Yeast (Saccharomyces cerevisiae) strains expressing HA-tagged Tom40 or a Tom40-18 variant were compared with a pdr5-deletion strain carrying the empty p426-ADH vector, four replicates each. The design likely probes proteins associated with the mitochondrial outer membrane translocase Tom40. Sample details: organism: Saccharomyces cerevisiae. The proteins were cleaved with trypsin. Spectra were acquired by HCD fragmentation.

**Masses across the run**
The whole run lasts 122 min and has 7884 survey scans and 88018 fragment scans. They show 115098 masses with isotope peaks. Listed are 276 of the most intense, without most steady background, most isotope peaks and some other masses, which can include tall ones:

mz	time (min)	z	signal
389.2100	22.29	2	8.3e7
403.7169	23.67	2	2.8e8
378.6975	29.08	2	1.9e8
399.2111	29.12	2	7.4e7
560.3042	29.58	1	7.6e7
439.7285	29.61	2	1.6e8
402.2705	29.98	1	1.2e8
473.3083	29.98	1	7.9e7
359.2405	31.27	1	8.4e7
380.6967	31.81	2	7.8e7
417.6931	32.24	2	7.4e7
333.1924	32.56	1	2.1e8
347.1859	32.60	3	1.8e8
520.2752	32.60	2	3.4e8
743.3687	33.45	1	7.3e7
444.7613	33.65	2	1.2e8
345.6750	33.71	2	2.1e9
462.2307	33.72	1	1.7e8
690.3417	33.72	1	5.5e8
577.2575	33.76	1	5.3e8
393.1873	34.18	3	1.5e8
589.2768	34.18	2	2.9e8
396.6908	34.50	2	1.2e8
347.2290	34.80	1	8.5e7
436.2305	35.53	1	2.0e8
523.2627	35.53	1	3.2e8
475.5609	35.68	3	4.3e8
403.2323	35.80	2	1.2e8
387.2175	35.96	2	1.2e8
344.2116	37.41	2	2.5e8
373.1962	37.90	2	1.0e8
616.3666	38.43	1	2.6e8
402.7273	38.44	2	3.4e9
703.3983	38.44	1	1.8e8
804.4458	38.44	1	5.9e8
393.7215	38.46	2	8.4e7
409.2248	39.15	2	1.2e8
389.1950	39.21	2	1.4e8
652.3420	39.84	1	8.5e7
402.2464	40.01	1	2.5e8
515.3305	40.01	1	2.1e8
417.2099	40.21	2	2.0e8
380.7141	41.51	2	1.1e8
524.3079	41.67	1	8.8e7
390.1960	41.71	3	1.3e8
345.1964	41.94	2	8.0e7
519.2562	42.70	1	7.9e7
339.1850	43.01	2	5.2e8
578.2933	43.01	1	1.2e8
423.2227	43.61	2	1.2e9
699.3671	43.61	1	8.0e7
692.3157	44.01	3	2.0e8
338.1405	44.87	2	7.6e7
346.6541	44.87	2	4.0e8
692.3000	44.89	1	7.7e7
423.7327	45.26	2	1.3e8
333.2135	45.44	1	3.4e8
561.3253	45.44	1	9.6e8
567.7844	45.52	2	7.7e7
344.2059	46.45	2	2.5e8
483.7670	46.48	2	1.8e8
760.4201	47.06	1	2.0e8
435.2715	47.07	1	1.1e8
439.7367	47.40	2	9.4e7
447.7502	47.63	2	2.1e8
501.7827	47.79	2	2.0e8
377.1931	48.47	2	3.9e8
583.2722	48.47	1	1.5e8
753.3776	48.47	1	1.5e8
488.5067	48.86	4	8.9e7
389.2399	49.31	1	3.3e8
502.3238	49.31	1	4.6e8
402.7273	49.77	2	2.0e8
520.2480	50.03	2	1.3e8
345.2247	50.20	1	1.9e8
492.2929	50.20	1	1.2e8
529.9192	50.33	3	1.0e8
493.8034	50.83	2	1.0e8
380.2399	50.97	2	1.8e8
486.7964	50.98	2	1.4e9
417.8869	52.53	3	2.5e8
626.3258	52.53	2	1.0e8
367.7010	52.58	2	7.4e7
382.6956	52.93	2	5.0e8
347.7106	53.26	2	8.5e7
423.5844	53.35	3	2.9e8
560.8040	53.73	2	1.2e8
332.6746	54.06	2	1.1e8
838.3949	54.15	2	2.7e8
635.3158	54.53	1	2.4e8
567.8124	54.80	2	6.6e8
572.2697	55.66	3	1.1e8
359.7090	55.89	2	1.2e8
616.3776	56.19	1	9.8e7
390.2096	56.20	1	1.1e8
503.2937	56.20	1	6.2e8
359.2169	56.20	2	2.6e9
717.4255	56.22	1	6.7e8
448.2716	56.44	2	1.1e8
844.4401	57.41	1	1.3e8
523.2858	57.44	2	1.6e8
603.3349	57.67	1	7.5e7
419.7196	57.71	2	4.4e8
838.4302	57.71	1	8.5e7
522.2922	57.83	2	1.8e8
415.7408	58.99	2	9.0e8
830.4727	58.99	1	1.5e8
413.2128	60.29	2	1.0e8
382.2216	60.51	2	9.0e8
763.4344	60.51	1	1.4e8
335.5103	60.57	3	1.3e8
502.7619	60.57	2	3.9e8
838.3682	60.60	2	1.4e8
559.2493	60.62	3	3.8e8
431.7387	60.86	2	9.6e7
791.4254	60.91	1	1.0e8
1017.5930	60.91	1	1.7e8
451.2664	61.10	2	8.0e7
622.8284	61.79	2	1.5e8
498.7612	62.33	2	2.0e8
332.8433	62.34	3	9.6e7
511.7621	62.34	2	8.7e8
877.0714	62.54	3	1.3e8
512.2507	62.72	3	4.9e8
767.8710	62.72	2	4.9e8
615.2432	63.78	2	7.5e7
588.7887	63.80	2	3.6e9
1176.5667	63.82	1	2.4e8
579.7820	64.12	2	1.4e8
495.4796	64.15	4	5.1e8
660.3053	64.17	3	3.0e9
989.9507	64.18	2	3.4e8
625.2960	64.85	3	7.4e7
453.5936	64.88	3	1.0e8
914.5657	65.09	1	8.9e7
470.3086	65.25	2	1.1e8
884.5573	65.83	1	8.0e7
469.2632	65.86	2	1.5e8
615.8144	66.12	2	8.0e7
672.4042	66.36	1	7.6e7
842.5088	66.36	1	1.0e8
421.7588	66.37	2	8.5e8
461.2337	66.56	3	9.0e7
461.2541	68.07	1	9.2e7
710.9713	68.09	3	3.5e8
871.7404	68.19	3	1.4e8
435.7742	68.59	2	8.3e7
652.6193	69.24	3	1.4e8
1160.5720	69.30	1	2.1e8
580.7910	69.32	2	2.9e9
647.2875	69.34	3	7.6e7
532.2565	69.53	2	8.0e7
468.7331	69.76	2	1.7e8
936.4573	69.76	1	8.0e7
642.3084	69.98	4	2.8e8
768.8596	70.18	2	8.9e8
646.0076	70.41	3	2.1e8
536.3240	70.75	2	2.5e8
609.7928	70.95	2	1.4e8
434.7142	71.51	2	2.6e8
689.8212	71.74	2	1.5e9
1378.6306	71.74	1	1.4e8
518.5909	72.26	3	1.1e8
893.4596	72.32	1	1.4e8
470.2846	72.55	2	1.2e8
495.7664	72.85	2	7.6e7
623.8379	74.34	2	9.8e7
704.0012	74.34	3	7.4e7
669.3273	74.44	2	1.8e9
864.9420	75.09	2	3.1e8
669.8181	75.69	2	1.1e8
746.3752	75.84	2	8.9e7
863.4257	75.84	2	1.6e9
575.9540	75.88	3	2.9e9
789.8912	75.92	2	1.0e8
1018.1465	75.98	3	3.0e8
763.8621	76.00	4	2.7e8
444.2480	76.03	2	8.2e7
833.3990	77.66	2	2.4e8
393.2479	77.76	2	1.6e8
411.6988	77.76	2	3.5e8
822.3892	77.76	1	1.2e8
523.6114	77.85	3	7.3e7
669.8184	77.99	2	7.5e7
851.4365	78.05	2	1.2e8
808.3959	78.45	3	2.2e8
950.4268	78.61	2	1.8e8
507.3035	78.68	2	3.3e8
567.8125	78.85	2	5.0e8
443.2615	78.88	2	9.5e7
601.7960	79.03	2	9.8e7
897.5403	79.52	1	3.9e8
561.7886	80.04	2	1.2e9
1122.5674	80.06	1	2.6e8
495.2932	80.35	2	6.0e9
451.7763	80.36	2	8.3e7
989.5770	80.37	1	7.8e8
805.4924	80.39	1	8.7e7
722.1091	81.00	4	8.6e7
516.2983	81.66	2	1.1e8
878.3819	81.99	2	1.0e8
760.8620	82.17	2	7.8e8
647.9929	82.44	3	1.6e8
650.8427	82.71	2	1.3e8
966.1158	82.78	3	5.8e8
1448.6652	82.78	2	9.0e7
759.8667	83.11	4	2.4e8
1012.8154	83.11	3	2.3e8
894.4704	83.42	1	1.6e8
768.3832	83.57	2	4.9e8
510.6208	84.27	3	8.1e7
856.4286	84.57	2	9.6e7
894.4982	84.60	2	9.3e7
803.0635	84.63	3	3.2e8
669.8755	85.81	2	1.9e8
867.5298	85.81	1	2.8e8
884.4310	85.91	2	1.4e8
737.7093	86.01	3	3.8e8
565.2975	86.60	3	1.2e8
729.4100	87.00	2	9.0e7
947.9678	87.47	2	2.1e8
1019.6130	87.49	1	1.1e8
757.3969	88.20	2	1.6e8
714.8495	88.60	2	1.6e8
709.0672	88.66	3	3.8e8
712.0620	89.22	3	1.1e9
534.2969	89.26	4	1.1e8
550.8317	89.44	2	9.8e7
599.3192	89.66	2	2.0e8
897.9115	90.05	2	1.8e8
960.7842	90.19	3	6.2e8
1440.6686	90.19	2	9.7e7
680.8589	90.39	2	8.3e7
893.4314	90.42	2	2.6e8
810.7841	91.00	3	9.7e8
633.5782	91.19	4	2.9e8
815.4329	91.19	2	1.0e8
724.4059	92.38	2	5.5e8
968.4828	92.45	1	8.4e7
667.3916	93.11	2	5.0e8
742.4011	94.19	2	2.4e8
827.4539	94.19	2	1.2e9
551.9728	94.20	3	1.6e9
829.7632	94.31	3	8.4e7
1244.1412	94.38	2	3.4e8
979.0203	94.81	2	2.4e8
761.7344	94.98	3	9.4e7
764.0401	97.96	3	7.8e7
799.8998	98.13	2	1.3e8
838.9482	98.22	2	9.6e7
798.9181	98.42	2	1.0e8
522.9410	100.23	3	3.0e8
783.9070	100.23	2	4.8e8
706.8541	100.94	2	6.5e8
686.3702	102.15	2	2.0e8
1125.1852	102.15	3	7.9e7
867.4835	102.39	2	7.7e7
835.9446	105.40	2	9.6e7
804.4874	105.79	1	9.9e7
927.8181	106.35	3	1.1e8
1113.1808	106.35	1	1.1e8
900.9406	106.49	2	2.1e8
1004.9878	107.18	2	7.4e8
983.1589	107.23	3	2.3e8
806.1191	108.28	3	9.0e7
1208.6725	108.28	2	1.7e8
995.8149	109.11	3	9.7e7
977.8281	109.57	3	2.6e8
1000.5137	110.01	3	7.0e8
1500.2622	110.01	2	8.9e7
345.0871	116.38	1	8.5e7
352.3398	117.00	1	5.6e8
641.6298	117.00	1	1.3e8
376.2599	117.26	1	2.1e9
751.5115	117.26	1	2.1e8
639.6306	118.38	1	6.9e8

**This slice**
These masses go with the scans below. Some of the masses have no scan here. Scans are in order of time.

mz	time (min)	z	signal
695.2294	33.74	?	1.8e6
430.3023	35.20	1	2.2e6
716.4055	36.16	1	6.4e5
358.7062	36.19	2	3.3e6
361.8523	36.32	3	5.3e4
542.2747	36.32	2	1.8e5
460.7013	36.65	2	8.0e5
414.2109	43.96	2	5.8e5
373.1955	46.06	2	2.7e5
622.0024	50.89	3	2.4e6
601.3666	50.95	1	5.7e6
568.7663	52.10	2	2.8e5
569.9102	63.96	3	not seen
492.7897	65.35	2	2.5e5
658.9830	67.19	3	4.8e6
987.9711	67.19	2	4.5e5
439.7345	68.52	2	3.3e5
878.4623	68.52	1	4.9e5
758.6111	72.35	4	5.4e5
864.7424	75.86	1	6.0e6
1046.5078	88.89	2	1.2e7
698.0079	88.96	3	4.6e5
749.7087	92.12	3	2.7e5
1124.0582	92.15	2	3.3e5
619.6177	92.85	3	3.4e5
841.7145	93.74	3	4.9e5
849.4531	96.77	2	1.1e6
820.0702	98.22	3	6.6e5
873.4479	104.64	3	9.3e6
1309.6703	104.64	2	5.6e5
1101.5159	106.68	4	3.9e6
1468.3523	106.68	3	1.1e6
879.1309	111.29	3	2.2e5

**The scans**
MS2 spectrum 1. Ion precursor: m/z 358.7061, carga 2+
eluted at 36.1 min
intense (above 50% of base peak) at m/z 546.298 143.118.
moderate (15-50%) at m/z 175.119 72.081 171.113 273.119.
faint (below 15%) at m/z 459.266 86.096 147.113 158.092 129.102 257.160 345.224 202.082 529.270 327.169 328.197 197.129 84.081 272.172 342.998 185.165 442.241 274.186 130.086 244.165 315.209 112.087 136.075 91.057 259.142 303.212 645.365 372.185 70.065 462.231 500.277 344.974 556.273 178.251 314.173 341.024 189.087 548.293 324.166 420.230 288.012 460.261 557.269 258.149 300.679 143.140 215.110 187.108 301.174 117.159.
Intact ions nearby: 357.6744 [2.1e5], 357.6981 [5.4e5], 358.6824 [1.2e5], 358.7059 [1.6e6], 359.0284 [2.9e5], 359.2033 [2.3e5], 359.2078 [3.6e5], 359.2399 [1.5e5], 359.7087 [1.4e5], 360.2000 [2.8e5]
Shortlist:
1) AVSNAVR 99%
Assignments:
72.081	immonium V
112.087	immonium R-NH3
143.118	a2
158.092	y1-NH3
171.113	b2
175.119	y1
187.108	int(VS)
202.082	int(SN)
257.160	y2-NH3
273.119	int(SNA)
274.186	y2
328.197	y3-NH3
345.224	y3
372.185	b4
442.241	y4-NH3
459.266	y4
529.270	y5-NH3
546.298	y5
645.365	y6

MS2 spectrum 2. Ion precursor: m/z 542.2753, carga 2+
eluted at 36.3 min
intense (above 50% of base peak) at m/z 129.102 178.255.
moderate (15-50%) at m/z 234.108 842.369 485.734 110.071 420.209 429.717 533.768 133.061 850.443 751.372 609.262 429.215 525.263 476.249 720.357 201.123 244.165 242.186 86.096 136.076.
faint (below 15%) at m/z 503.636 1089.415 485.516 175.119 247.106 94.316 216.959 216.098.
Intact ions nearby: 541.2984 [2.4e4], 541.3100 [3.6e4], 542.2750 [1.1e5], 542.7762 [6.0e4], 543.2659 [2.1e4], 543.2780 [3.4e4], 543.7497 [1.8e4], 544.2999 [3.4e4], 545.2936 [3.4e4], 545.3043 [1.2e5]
Shortlist:
1) LKENEHVTN 99%
Assignments:
86.096	immonium L/I
110.071	immonium H
133.061	y1
201.123	int(VT)
216.098	y2-H2O
234.108	y2
242.186	b2
476.249	b8 2+
485.734	y8 2+
751.372	b6
842.369	y7
850.443	b7

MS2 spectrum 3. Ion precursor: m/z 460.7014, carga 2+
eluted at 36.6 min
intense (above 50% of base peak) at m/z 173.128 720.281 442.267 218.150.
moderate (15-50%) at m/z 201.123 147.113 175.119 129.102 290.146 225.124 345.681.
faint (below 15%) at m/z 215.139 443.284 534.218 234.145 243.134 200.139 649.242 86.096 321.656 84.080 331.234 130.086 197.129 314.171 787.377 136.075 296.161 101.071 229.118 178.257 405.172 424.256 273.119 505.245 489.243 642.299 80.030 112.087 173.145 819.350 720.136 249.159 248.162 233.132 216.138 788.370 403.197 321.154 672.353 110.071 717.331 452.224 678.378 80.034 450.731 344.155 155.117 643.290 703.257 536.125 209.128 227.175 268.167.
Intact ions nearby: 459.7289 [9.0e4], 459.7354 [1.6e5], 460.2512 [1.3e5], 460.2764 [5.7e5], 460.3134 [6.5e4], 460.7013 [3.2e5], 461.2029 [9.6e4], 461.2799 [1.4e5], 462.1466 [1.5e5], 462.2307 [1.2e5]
Shortlist:
1) TVADEDDR 99%
Assignments:
112.087	immonium R-NH3
173.128	a2
175.119	y1
201.123	b2
273.119	y2-NH3
290.146	y2
405.172	y3
534.218	y4
649.242	y5
703.257	y6-NH3
720.281	y6
819.350	y7

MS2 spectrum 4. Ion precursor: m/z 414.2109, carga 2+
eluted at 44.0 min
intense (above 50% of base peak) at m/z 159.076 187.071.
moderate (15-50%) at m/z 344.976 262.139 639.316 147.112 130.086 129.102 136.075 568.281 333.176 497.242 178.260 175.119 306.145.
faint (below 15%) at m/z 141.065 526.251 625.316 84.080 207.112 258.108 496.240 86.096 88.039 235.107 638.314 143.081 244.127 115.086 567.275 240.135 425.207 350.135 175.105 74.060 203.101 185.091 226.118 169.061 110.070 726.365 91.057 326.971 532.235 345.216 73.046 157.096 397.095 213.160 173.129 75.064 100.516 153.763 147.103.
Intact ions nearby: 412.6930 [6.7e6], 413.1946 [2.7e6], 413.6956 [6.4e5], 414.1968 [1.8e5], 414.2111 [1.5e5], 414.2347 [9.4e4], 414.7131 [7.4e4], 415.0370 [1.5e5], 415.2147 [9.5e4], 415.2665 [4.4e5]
Shortlist:
1) TTVTYDK 99%
Assignments:
74.060	a1
84.080	immonium K-NH3
88.039	immonium D
129.102	y1-H2O
130.086	y1-NH3
136.075	immonium Y
147.112	y1
175.105	a2
185.091	b2-H2O
203.101	b2
244.127	y2-H2O
262.139	y2
526.251	y4
625.316	y5
726.365	y6

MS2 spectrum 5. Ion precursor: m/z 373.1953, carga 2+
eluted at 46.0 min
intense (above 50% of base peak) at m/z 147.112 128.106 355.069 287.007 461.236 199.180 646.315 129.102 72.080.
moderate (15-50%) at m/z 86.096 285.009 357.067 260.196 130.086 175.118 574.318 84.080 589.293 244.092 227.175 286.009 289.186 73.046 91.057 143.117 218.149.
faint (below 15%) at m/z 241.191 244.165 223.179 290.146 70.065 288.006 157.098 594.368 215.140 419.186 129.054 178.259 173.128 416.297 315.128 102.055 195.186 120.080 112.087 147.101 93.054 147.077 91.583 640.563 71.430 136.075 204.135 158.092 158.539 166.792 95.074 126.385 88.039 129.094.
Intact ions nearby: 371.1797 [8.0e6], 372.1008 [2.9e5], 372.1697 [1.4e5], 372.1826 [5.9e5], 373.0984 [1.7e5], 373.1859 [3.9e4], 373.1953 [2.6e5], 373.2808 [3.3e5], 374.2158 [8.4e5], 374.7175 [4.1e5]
Shortlist:
1) VGGIEDR 95%
Assignments:
72.080	immonium V
86.096	immonium L/I
88.039	immonium D
102.055	immonium E
112.087	immonium R-NH3
129.102	a2
157.098	b2
158.092	y1-NH3
175.118	y1
290.146	y2
419.186	y3
589.293	y5
646.315	y6

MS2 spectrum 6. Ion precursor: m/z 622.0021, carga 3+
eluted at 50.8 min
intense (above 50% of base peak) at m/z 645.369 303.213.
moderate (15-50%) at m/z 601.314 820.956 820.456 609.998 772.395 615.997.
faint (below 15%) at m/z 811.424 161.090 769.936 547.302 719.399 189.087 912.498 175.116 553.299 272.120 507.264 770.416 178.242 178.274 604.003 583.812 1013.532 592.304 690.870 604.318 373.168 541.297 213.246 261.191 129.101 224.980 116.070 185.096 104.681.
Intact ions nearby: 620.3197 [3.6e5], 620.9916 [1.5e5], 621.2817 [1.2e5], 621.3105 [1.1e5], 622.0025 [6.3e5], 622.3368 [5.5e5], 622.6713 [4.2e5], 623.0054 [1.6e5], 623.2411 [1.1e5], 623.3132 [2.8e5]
Shortlist: unidentified

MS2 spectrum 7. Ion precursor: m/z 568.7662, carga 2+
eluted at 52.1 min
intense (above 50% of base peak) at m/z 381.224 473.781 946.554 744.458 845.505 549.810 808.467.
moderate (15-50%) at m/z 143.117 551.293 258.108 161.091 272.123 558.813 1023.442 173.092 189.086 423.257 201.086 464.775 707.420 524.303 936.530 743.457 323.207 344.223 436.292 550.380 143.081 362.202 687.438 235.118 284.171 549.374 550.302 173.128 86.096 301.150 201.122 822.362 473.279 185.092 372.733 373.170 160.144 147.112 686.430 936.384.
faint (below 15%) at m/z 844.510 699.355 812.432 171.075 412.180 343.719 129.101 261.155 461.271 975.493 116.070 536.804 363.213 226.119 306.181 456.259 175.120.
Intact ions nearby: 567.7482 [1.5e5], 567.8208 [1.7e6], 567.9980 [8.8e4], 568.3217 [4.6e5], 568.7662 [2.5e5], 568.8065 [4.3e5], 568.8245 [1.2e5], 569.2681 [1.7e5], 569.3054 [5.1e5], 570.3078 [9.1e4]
Shortlist:
1) LSNDDMVTNK 90%
Assignments:
86.096	immonium L/I
129.101	y1-H2O
147.112	y1
173.128	a2
201.122	b2
261.155	y2
362.202	y3
412.180	b4-H2O
461.271	y4
822.362	y7
1023.442	y9

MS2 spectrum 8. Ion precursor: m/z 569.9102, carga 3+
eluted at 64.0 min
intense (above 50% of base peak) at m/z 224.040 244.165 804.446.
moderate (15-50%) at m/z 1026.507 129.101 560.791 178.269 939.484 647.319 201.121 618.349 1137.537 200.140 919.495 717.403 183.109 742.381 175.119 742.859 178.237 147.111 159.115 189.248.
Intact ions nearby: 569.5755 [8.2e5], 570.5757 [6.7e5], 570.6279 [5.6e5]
Shortlist: no reliable match

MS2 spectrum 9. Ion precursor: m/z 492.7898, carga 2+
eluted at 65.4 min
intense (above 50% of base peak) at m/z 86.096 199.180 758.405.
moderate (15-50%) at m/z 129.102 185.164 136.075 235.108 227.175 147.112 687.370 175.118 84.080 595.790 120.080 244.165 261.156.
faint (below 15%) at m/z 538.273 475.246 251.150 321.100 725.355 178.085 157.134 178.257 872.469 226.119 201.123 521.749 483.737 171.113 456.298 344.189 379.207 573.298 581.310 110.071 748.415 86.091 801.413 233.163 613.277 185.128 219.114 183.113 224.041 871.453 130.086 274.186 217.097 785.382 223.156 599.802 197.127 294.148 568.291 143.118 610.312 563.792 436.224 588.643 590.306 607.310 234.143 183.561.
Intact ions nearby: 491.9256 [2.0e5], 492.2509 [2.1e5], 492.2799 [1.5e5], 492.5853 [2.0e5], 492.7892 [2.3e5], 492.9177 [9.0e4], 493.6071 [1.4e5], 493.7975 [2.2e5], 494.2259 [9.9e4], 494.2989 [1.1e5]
Shortlist:
1) IIAPNELSK 98%
Assignments:
84.080	immonium K-NH3
86.096	immonium L/I
129.102	y1-H2O
130.086	y1-NH3
147.112	y1
199.180	a2
227.175	b2
234.143	y2
344.189	y6 2+
573.298	y5-NH3
590.306	y5
687.370	y6
758.405	y7

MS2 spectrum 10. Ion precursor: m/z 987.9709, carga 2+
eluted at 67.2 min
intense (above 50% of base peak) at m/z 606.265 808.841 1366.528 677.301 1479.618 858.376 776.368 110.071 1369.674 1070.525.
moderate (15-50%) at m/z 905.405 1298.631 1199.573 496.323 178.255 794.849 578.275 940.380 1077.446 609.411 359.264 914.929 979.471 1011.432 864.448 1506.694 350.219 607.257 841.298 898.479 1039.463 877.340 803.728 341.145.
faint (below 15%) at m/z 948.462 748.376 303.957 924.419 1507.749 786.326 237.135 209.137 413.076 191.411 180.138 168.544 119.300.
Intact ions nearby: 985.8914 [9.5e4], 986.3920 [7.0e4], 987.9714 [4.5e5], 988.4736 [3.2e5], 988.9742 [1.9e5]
Shortlist:
1) [-17.0265]-QQTQHAVEGDC[+71.0371]DIHVLK 90%
Assignments:
110.071	immonium H
237.135	int(HV)
341.145	b3
350.219	int(IHV)
359.264	y3
496.323	y4
606.265	b5
609.411	y5
677.301	b6
748.376	a7
776.368	b7
808.841	b14 2+
858.376	b15 2+
898.479	y7
905.405	b8
914.929	b16 2+
1070.525	y9
1077.446	b10
1199.573	y10
1298.631	y11
1366.528	b12
1369.674	y12
1479.618	b13

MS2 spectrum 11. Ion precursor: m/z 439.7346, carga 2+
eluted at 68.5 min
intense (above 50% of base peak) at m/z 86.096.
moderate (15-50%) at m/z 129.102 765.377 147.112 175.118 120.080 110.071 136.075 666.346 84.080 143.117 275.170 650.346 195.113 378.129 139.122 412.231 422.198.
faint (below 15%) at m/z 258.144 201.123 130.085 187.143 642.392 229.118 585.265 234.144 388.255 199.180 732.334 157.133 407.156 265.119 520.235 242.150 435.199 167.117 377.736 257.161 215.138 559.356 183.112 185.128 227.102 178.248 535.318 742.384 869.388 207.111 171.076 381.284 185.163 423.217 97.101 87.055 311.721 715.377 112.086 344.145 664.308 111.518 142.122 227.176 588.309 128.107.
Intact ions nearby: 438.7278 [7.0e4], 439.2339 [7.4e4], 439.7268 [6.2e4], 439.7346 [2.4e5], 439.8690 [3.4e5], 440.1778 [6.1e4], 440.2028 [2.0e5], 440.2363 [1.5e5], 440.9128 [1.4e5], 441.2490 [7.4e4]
Shortlist:
1) IDDFIQK 99%
Assignments:
84.080	immonium K-NH3
86.096	immonium L/I
120.080	immonium F
129.102	y1-H2O
130.085	y1-NH3
147.112	y1
201.123	a2
229.118	b2
257.161	y2-H2O
258.144	y2-NH3
275.170	y2
344.145	b3
378.129	int(DDF)
388.255	y3
535.318	y4
650.346	y5
765.377	y6

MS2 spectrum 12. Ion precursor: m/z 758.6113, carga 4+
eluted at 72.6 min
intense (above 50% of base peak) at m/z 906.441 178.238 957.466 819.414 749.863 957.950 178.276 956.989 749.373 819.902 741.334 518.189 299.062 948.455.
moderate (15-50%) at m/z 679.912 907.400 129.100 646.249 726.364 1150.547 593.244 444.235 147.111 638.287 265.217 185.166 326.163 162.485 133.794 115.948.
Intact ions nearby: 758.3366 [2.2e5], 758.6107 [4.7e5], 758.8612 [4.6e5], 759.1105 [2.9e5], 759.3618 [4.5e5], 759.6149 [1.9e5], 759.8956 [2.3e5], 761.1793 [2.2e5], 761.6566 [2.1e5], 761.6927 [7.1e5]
Shortlist:
1) EKWQQGNTFTC[+71.0371]SVLHEGLHNHHTEK 90%
Assignments:
147.111	y1
326.163	y5 2+
726.364	y12 2+
741.334	b12 2+
819.414	y14 2+
906.441	y15 2+
948.455	y16-NH3 2+

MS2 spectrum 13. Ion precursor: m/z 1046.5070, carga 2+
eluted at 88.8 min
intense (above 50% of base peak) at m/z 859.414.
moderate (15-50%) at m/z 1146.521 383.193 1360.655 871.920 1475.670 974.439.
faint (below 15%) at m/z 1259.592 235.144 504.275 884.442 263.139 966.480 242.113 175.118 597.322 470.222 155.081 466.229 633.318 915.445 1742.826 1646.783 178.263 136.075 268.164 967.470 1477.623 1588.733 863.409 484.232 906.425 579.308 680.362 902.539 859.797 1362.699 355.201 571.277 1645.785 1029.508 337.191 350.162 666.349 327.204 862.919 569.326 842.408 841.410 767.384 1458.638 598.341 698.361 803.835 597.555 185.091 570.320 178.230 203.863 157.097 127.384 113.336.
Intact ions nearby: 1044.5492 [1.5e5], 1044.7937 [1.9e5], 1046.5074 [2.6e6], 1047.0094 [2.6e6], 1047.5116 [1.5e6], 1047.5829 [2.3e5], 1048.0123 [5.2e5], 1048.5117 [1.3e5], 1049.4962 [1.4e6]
Shortlist:
1) YVSPGLDTLTADPEESIER 99%
Assignments:
136.075	immonium Y
155.081	int(PG)
157.097	int(SP-CO)
175.118	y1
185.091	int(SP)
235.144	a2
242.113	int(SPG)
263.139	b2
268.164	int(PGL)
383.193	int(PGLD)
504.275	y4
597.322	int(PGLDTL)
633.318	y5
841.410	y7-H2O
842.408	y7-H2O M+1
859.414	y7
862.919	y16-H2O 2+
863.409	y16-NH3 2+
871.920	y16 2+
906.425	y17-H2O 2+
915.445	y17 2+
974.439	y8
1029.508	b10-H2O
1146.521	y10
1259.592	y11
1360.655	y12
1458.638	y13-NH3
1475.670	y13
1588.733	b15
1645.785	y15
1646.783	y15 M+1
1742.826	y16

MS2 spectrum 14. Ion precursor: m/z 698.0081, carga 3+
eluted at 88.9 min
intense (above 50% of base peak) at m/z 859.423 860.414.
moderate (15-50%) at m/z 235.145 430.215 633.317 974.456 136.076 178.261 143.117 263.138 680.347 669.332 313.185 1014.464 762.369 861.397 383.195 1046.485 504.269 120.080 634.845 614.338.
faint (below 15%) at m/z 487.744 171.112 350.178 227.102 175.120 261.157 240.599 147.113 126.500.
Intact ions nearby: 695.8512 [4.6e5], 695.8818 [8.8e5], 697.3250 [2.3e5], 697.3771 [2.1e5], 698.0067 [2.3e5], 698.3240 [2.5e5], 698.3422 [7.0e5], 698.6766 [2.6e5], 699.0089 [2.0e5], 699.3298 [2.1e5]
The same neutral mass as scan 13, in a different charge state and at about the same time. The peaks in common include that scan's b2, y1, y4, y5, y7 and y8.
Shortlist:
1) YVSPGLDTLTADPEESIER 90%
Assignments:
136.076	immonium Y
175.120	y1
227.102	int(PE)
235.145	a2
263.138	b2
350.178	b3
383.195	int(PGLD)
430.215	y7 2+
504.269	y4
633.317	y5
762.369	y6
859.423	y7
974.456	y8

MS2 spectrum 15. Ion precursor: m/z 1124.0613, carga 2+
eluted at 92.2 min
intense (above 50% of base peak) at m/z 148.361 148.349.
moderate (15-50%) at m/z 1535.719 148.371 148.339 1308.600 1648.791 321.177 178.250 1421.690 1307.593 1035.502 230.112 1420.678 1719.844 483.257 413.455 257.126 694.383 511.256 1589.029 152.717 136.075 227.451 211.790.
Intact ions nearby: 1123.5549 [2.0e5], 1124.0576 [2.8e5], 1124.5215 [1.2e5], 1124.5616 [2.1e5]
Shortlist:
1) SAAGQLALDLANSGDESNVISSK 90%
Assignments:
230.112	b3
321.177	y3
511.256	b6-NH3
694.383	b8-H2O
1035.502	y10
1307.593	y13
1308.600	y13 M+1
1420.678	y14
1421.690	y14 M+1
1535.719	y15
1648.791	y16
1719.844	y17

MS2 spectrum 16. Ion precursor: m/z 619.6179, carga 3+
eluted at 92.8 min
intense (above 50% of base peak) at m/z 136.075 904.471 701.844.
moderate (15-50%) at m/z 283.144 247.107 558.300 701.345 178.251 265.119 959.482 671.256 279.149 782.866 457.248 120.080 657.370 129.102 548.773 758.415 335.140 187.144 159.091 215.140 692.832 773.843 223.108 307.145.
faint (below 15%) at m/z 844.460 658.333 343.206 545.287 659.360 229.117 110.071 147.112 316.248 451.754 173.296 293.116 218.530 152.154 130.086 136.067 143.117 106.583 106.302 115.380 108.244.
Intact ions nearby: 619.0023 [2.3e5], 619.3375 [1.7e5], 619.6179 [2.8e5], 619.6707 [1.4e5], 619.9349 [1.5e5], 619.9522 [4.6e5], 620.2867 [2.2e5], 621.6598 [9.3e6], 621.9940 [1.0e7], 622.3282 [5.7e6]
Shortlist:
1) EYYSAFHDIWNFHK 99%
Assignments:
110.071	immonium H
120.080	immonium F
129.102	y1-H2O
130.086	y1-NH3
136.075	immonium Y
147.112	y1
159.091	immonium W
265.119	a2
293.116	b2
545.287	y4
548.773	y8 2+
692.832	y11-NH3 2+
701.345	y11 2+
701.844	y11 2+ M+1
844.460	y6
959.482	y7

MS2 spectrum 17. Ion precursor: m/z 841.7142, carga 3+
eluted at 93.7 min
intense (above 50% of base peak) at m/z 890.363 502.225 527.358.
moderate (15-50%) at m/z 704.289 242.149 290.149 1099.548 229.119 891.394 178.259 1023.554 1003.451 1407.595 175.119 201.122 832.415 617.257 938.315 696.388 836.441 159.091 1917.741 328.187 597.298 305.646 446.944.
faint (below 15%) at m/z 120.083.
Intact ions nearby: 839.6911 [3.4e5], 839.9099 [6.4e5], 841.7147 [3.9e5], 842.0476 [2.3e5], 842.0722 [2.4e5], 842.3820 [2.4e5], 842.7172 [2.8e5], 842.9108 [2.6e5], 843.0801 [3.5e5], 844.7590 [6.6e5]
Shortlist:
1) IQEVPHEGPMC[+71.0371]DLLWSDPDDR 65%
2) LQEVPHEGPMC[+71.0371]DLLWSDPDDR 25%
Assignments under the best match:
159.091	immonium W
175.119	y1
201.122	int(EV-CO)
229.119	int(EV)
242.149	b2
290.149	y2
502.225	y4
617.257	y5
704.289	y6
890.363	y7
1003.451	y8
1407.595	b12

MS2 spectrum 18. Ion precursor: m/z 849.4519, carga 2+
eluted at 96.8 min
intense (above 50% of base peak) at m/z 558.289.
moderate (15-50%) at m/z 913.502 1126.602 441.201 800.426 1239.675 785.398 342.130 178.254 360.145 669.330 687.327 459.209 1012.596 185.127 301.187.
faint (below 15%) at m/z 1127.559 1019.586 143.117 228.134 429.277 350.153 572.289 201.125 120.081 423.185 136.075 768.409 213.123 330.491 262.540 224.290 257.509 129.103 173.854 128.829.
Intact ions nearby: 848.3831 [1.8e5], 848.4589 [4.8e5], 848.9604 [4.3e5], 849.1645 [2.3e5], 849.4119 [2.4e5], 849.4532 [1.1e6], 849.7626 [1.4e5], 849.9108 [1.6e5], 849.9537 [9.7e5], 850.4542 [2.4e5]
Shortlist:
1) [Acetyl]-ETSVINVIIEPGEQK 85%
Assignments:
129.103	y1-H2O
228.134	int(IN)
342.130	b3-H2O
360.145	b3
441.201	b4-H2O
459.209	b4
558.289	y5
572.289	b5
669.330	y6-H2O
687.327	y6
785.398	b7
800.426	y7
913.502	y8
1126.602	y10
1239.675	y11

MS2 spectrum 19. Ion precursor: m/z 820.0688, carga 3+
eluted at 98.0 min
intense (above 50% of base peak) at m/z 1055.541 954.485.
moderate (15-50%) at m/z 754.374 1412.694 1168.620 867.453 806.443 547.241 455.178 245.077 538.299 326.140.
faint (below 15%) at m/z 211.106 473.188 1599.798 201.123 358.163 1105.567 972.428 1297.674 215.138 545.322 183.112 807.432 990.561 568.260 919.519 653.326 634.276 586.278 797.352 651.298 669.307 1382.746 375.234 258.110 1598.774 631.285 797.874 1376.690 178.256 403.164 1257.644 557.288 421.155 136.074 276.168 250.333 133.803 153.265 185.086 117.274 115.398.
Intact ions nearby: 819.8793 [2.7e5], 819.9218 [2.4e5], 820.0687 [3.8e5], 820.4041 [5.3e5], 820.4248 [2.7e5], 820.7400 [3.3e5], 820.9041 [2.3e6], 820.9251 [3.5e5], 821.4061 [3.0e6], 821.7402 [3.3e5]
Shortlist:
1) EDLDNHLIQISDKLVDMESDK as its M+1 isotope 35%
2) NLDLGSTVRGYESDKDTFPQSK as its M+1 isotope 5%
Assignments under the best match:
245.077	b2
358.163	b3
455.178	b4-H2O
473.188	b4
754.374	y13 2+
867.453	b15 2+

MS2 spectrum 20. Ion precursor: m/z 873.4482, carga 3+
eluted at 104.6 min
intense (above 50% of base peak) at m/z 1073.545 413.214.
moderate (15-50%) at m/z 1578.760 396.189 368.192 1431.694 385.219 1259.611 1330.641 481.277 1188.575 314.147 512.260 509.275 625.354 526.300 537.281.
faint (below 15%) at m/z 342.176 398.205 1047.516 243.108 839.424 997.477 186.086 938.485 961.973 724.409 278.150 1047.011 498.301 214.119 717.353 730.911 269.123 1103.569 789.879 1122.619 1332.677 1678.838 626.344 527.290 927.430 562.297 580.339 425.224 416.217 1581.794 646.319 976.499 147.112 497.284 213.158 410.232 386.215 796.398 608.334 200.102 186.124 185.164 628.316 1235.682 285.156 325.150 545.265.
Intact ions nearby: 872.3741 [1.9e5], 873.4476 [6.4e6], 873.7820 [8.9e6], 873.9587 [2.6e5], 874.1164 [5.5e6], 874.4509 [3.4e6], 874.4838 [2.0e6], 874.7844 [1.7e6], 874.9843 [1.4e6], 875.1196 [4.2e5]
Shortlist:
1) AGANVIVAGTSVFTAADPHDVISFMK 99%
Assignments:
147.112	y1
185.164	int(VI-CO)
186.086	int(AN)
186.124	int(NV-CO)
200.102	b3
213.158	int(VI)
214.119	int(NV)
243.108	int(GAN)
278.150	y2
285.156	int(ANV)
314.147	b4
342.176	int(GANV)
385.219	a5
396.189	b5-NH3
413.214	b5
425.224	y3
498.301	a6
509.275	b6-NH3
512.260	y4
526.300	b6
537.281	y9 2+
562.297	int(PHDVI)
608.334	b7-NH3
724.409	y6
789.879	y14 2+
839.424	y7
961.973	y18 2+
976.499	y8
997.477	y19 2+
1047.011	y20 2+
1047.516	y20 2+ M+1
1073.545	y9
1103.569	y21 2+
1188.575	y10
1259.611	y11
1330.641	y12
1431.694	y13
1578.760	y14

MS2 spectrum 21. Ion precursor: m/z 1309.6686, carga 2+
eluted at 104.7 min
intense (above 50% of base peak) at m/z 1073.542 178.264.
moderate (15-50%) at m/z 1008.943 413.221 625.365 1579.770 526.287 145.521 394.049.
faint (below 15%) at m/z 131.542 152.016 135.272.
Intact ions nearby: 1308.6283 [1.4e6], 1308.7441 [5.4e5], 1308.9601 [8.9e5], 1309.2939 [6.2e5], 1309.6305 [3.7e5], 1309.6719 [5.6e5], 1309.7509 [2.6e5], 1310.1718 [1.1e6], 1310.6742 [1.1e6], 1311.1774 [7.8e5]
Shortlist:
1) AGANVIVAGTSVFTAADPHDVISFMK 60%
Assignments:
413.221	b5
625.365	b7
1073.542	y9

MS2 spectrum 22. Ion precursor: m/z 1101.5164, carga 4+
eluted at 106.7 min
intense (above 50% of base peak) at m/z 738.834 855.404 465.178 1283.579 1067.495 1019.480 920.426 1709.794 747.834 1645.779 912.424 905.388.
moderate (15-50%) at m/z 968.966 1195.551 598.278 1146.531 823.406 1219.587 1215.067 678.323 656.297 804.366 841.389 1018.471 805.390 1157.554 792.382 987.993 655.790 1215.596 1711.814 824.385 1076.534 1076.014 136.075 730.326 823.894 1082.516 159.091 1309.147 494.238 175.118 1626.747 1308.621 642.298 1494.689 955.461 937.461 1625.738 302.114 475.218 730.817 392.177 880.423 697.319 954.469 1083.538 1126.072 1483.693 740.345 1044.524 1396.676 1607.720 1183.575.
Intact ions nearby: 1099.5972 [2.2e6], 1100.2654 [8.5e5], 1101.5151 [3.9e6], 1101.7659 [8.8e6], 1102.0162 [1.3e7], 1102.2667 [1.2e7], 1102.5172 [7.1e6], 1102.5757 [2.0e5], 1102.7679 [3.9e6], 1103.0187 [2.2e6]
Shortlist:
1) DPQSHLNQFQDTTIYWDYLTLNPESIHQITYM[Oxidation]FGDR 99%
Assignments:
136.075	immonium Y
159.091	immonium W
175.118	y1
302.114	int(WD)
465.178	int(YWD)
494.238	y4
598.278	b10 2+
642.298	y10 2+
655.790	b11 2+
656.297	b11 2+ M+1
678.323	b6
697.319	b12-H2O 2+
747.834	b13-H2O 2+
804.366	b14-H2O 2+
823.406	y14-CH4SO 2+
841.389	y7-CH4SO
855.404	y14 2+
880.423	y15-CH4SO 2+
905.388	y7
912.424	y15 2+
920.426	b8
954.469	y8-CH4SO
968.966	y16 2+
1018.471	y8
1019.480	y17 2+
1067.495	b9
1076.014	y18 2+
1146.531	y9
1157.554	y19 2+
1195.551	b10
1215.067	y20 2+
1219.587	y10-CH4SO
1283.579	y10
1396.676	y11
1483.693	y12
1494.689	b13-H2O
1607.720	b14-H2O
1625.738	b14
1626.747	b14 M+1
1709.794	y14

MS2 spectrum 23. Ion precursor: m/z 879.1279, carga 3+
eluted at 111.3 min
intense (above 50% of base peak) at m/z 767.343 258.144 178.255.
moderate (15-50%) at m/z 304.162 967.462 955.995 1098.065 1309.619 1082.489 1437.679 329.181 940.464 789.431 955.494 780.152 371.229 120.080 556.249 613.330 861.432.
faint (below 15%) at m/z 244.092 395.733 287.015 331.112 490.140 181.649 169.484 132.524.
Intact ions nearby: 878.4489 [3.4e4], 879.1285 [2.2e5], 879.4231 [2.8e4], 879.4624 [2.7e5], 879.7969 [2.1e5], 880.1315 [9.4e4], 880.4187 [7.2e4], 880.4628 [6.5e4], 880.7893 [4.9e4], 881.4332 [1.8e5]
Shortlist:
1) SGLLATTINTLLQNLDSIPNHDER 90%
Assignments:
258.144	b3
304.162	y2
329.181	int(TIN)
371.229	b4
556.249	y4
767.343	y6
967.462	y8
1082.489	y9
1309.619	y11
1437.679	y12

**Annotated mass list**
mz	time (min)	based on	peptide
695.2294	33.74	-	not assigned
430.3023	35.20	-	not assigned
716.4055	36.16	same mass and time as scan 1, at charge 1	AVSNAVR
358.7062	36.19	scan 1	AVSNAVR
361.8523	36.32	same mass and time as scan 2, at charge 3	LKENEHVTN
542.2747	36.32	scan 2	LKENEHVTN
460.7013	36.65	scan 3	TVADEDDR
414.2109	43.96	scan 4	TTVTYDK
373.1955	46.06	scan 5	VGGIEDR
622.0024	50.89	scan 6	not assigned
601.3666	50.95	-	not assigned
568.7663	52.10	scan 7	LSNDDMVTNK
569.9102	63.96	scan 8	not assigned
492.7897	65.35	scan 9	IIAPNELSK
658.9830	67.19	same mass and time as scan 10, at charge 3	[-17.0265]-QQTQHAVEGDC[+71.0371]DIHVLK
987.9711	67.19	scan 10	[-17.0265]-QQTQHAVEGDC[+71.0371]DIHVLK
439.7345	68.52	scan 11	IDDFIQK
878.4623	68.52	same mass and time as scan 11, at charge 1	IDDFIQK
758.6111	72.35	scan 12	EKWQQGNTFTC[+71.0371]SVLHEGLHNHHTEK
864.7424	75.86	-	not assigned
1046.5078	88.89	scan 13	YVSPGLDTLTADPEESIER
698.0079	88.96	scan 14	YVSPGLDTLTADPEESIER
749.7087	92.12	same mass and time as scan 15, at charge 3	SAAGQLALDLANSGDESNVISSK
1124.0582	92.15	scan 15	SAAGQLALDLANSGDESNVISSK
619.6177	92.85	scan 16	EYYSAFHDIWNFHK
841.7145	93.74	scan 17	IQEVPHEGPMC[+71.0371]DLLWSDPDDR (I or L uncertain)
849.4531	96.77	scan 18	[Acetyl]-ETSVINVIIEPGEQK
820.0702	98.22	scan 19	EDLDNHLIQISDKLVDMESDK as its M+1 isotope (only a guess)
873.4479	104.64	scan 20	AGANVIVAGTSVFTAADPHDVISFMK
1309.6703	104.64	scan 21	AGANVIVAGTSVFTAADPHDVISFMK (uncertain)
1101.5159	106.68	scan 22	DPQSHLNQFQDTTIYWDYLTLNPESIHQITYM[Oxidation]FGDR
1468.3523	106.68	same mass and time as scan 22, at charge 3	DPQSHLNQFQDTTIYWDYLTLNPESIHQITYM[Oxidation]FGDR
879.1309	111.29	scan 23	SGLLATTINTLLQNLDSIPNHDER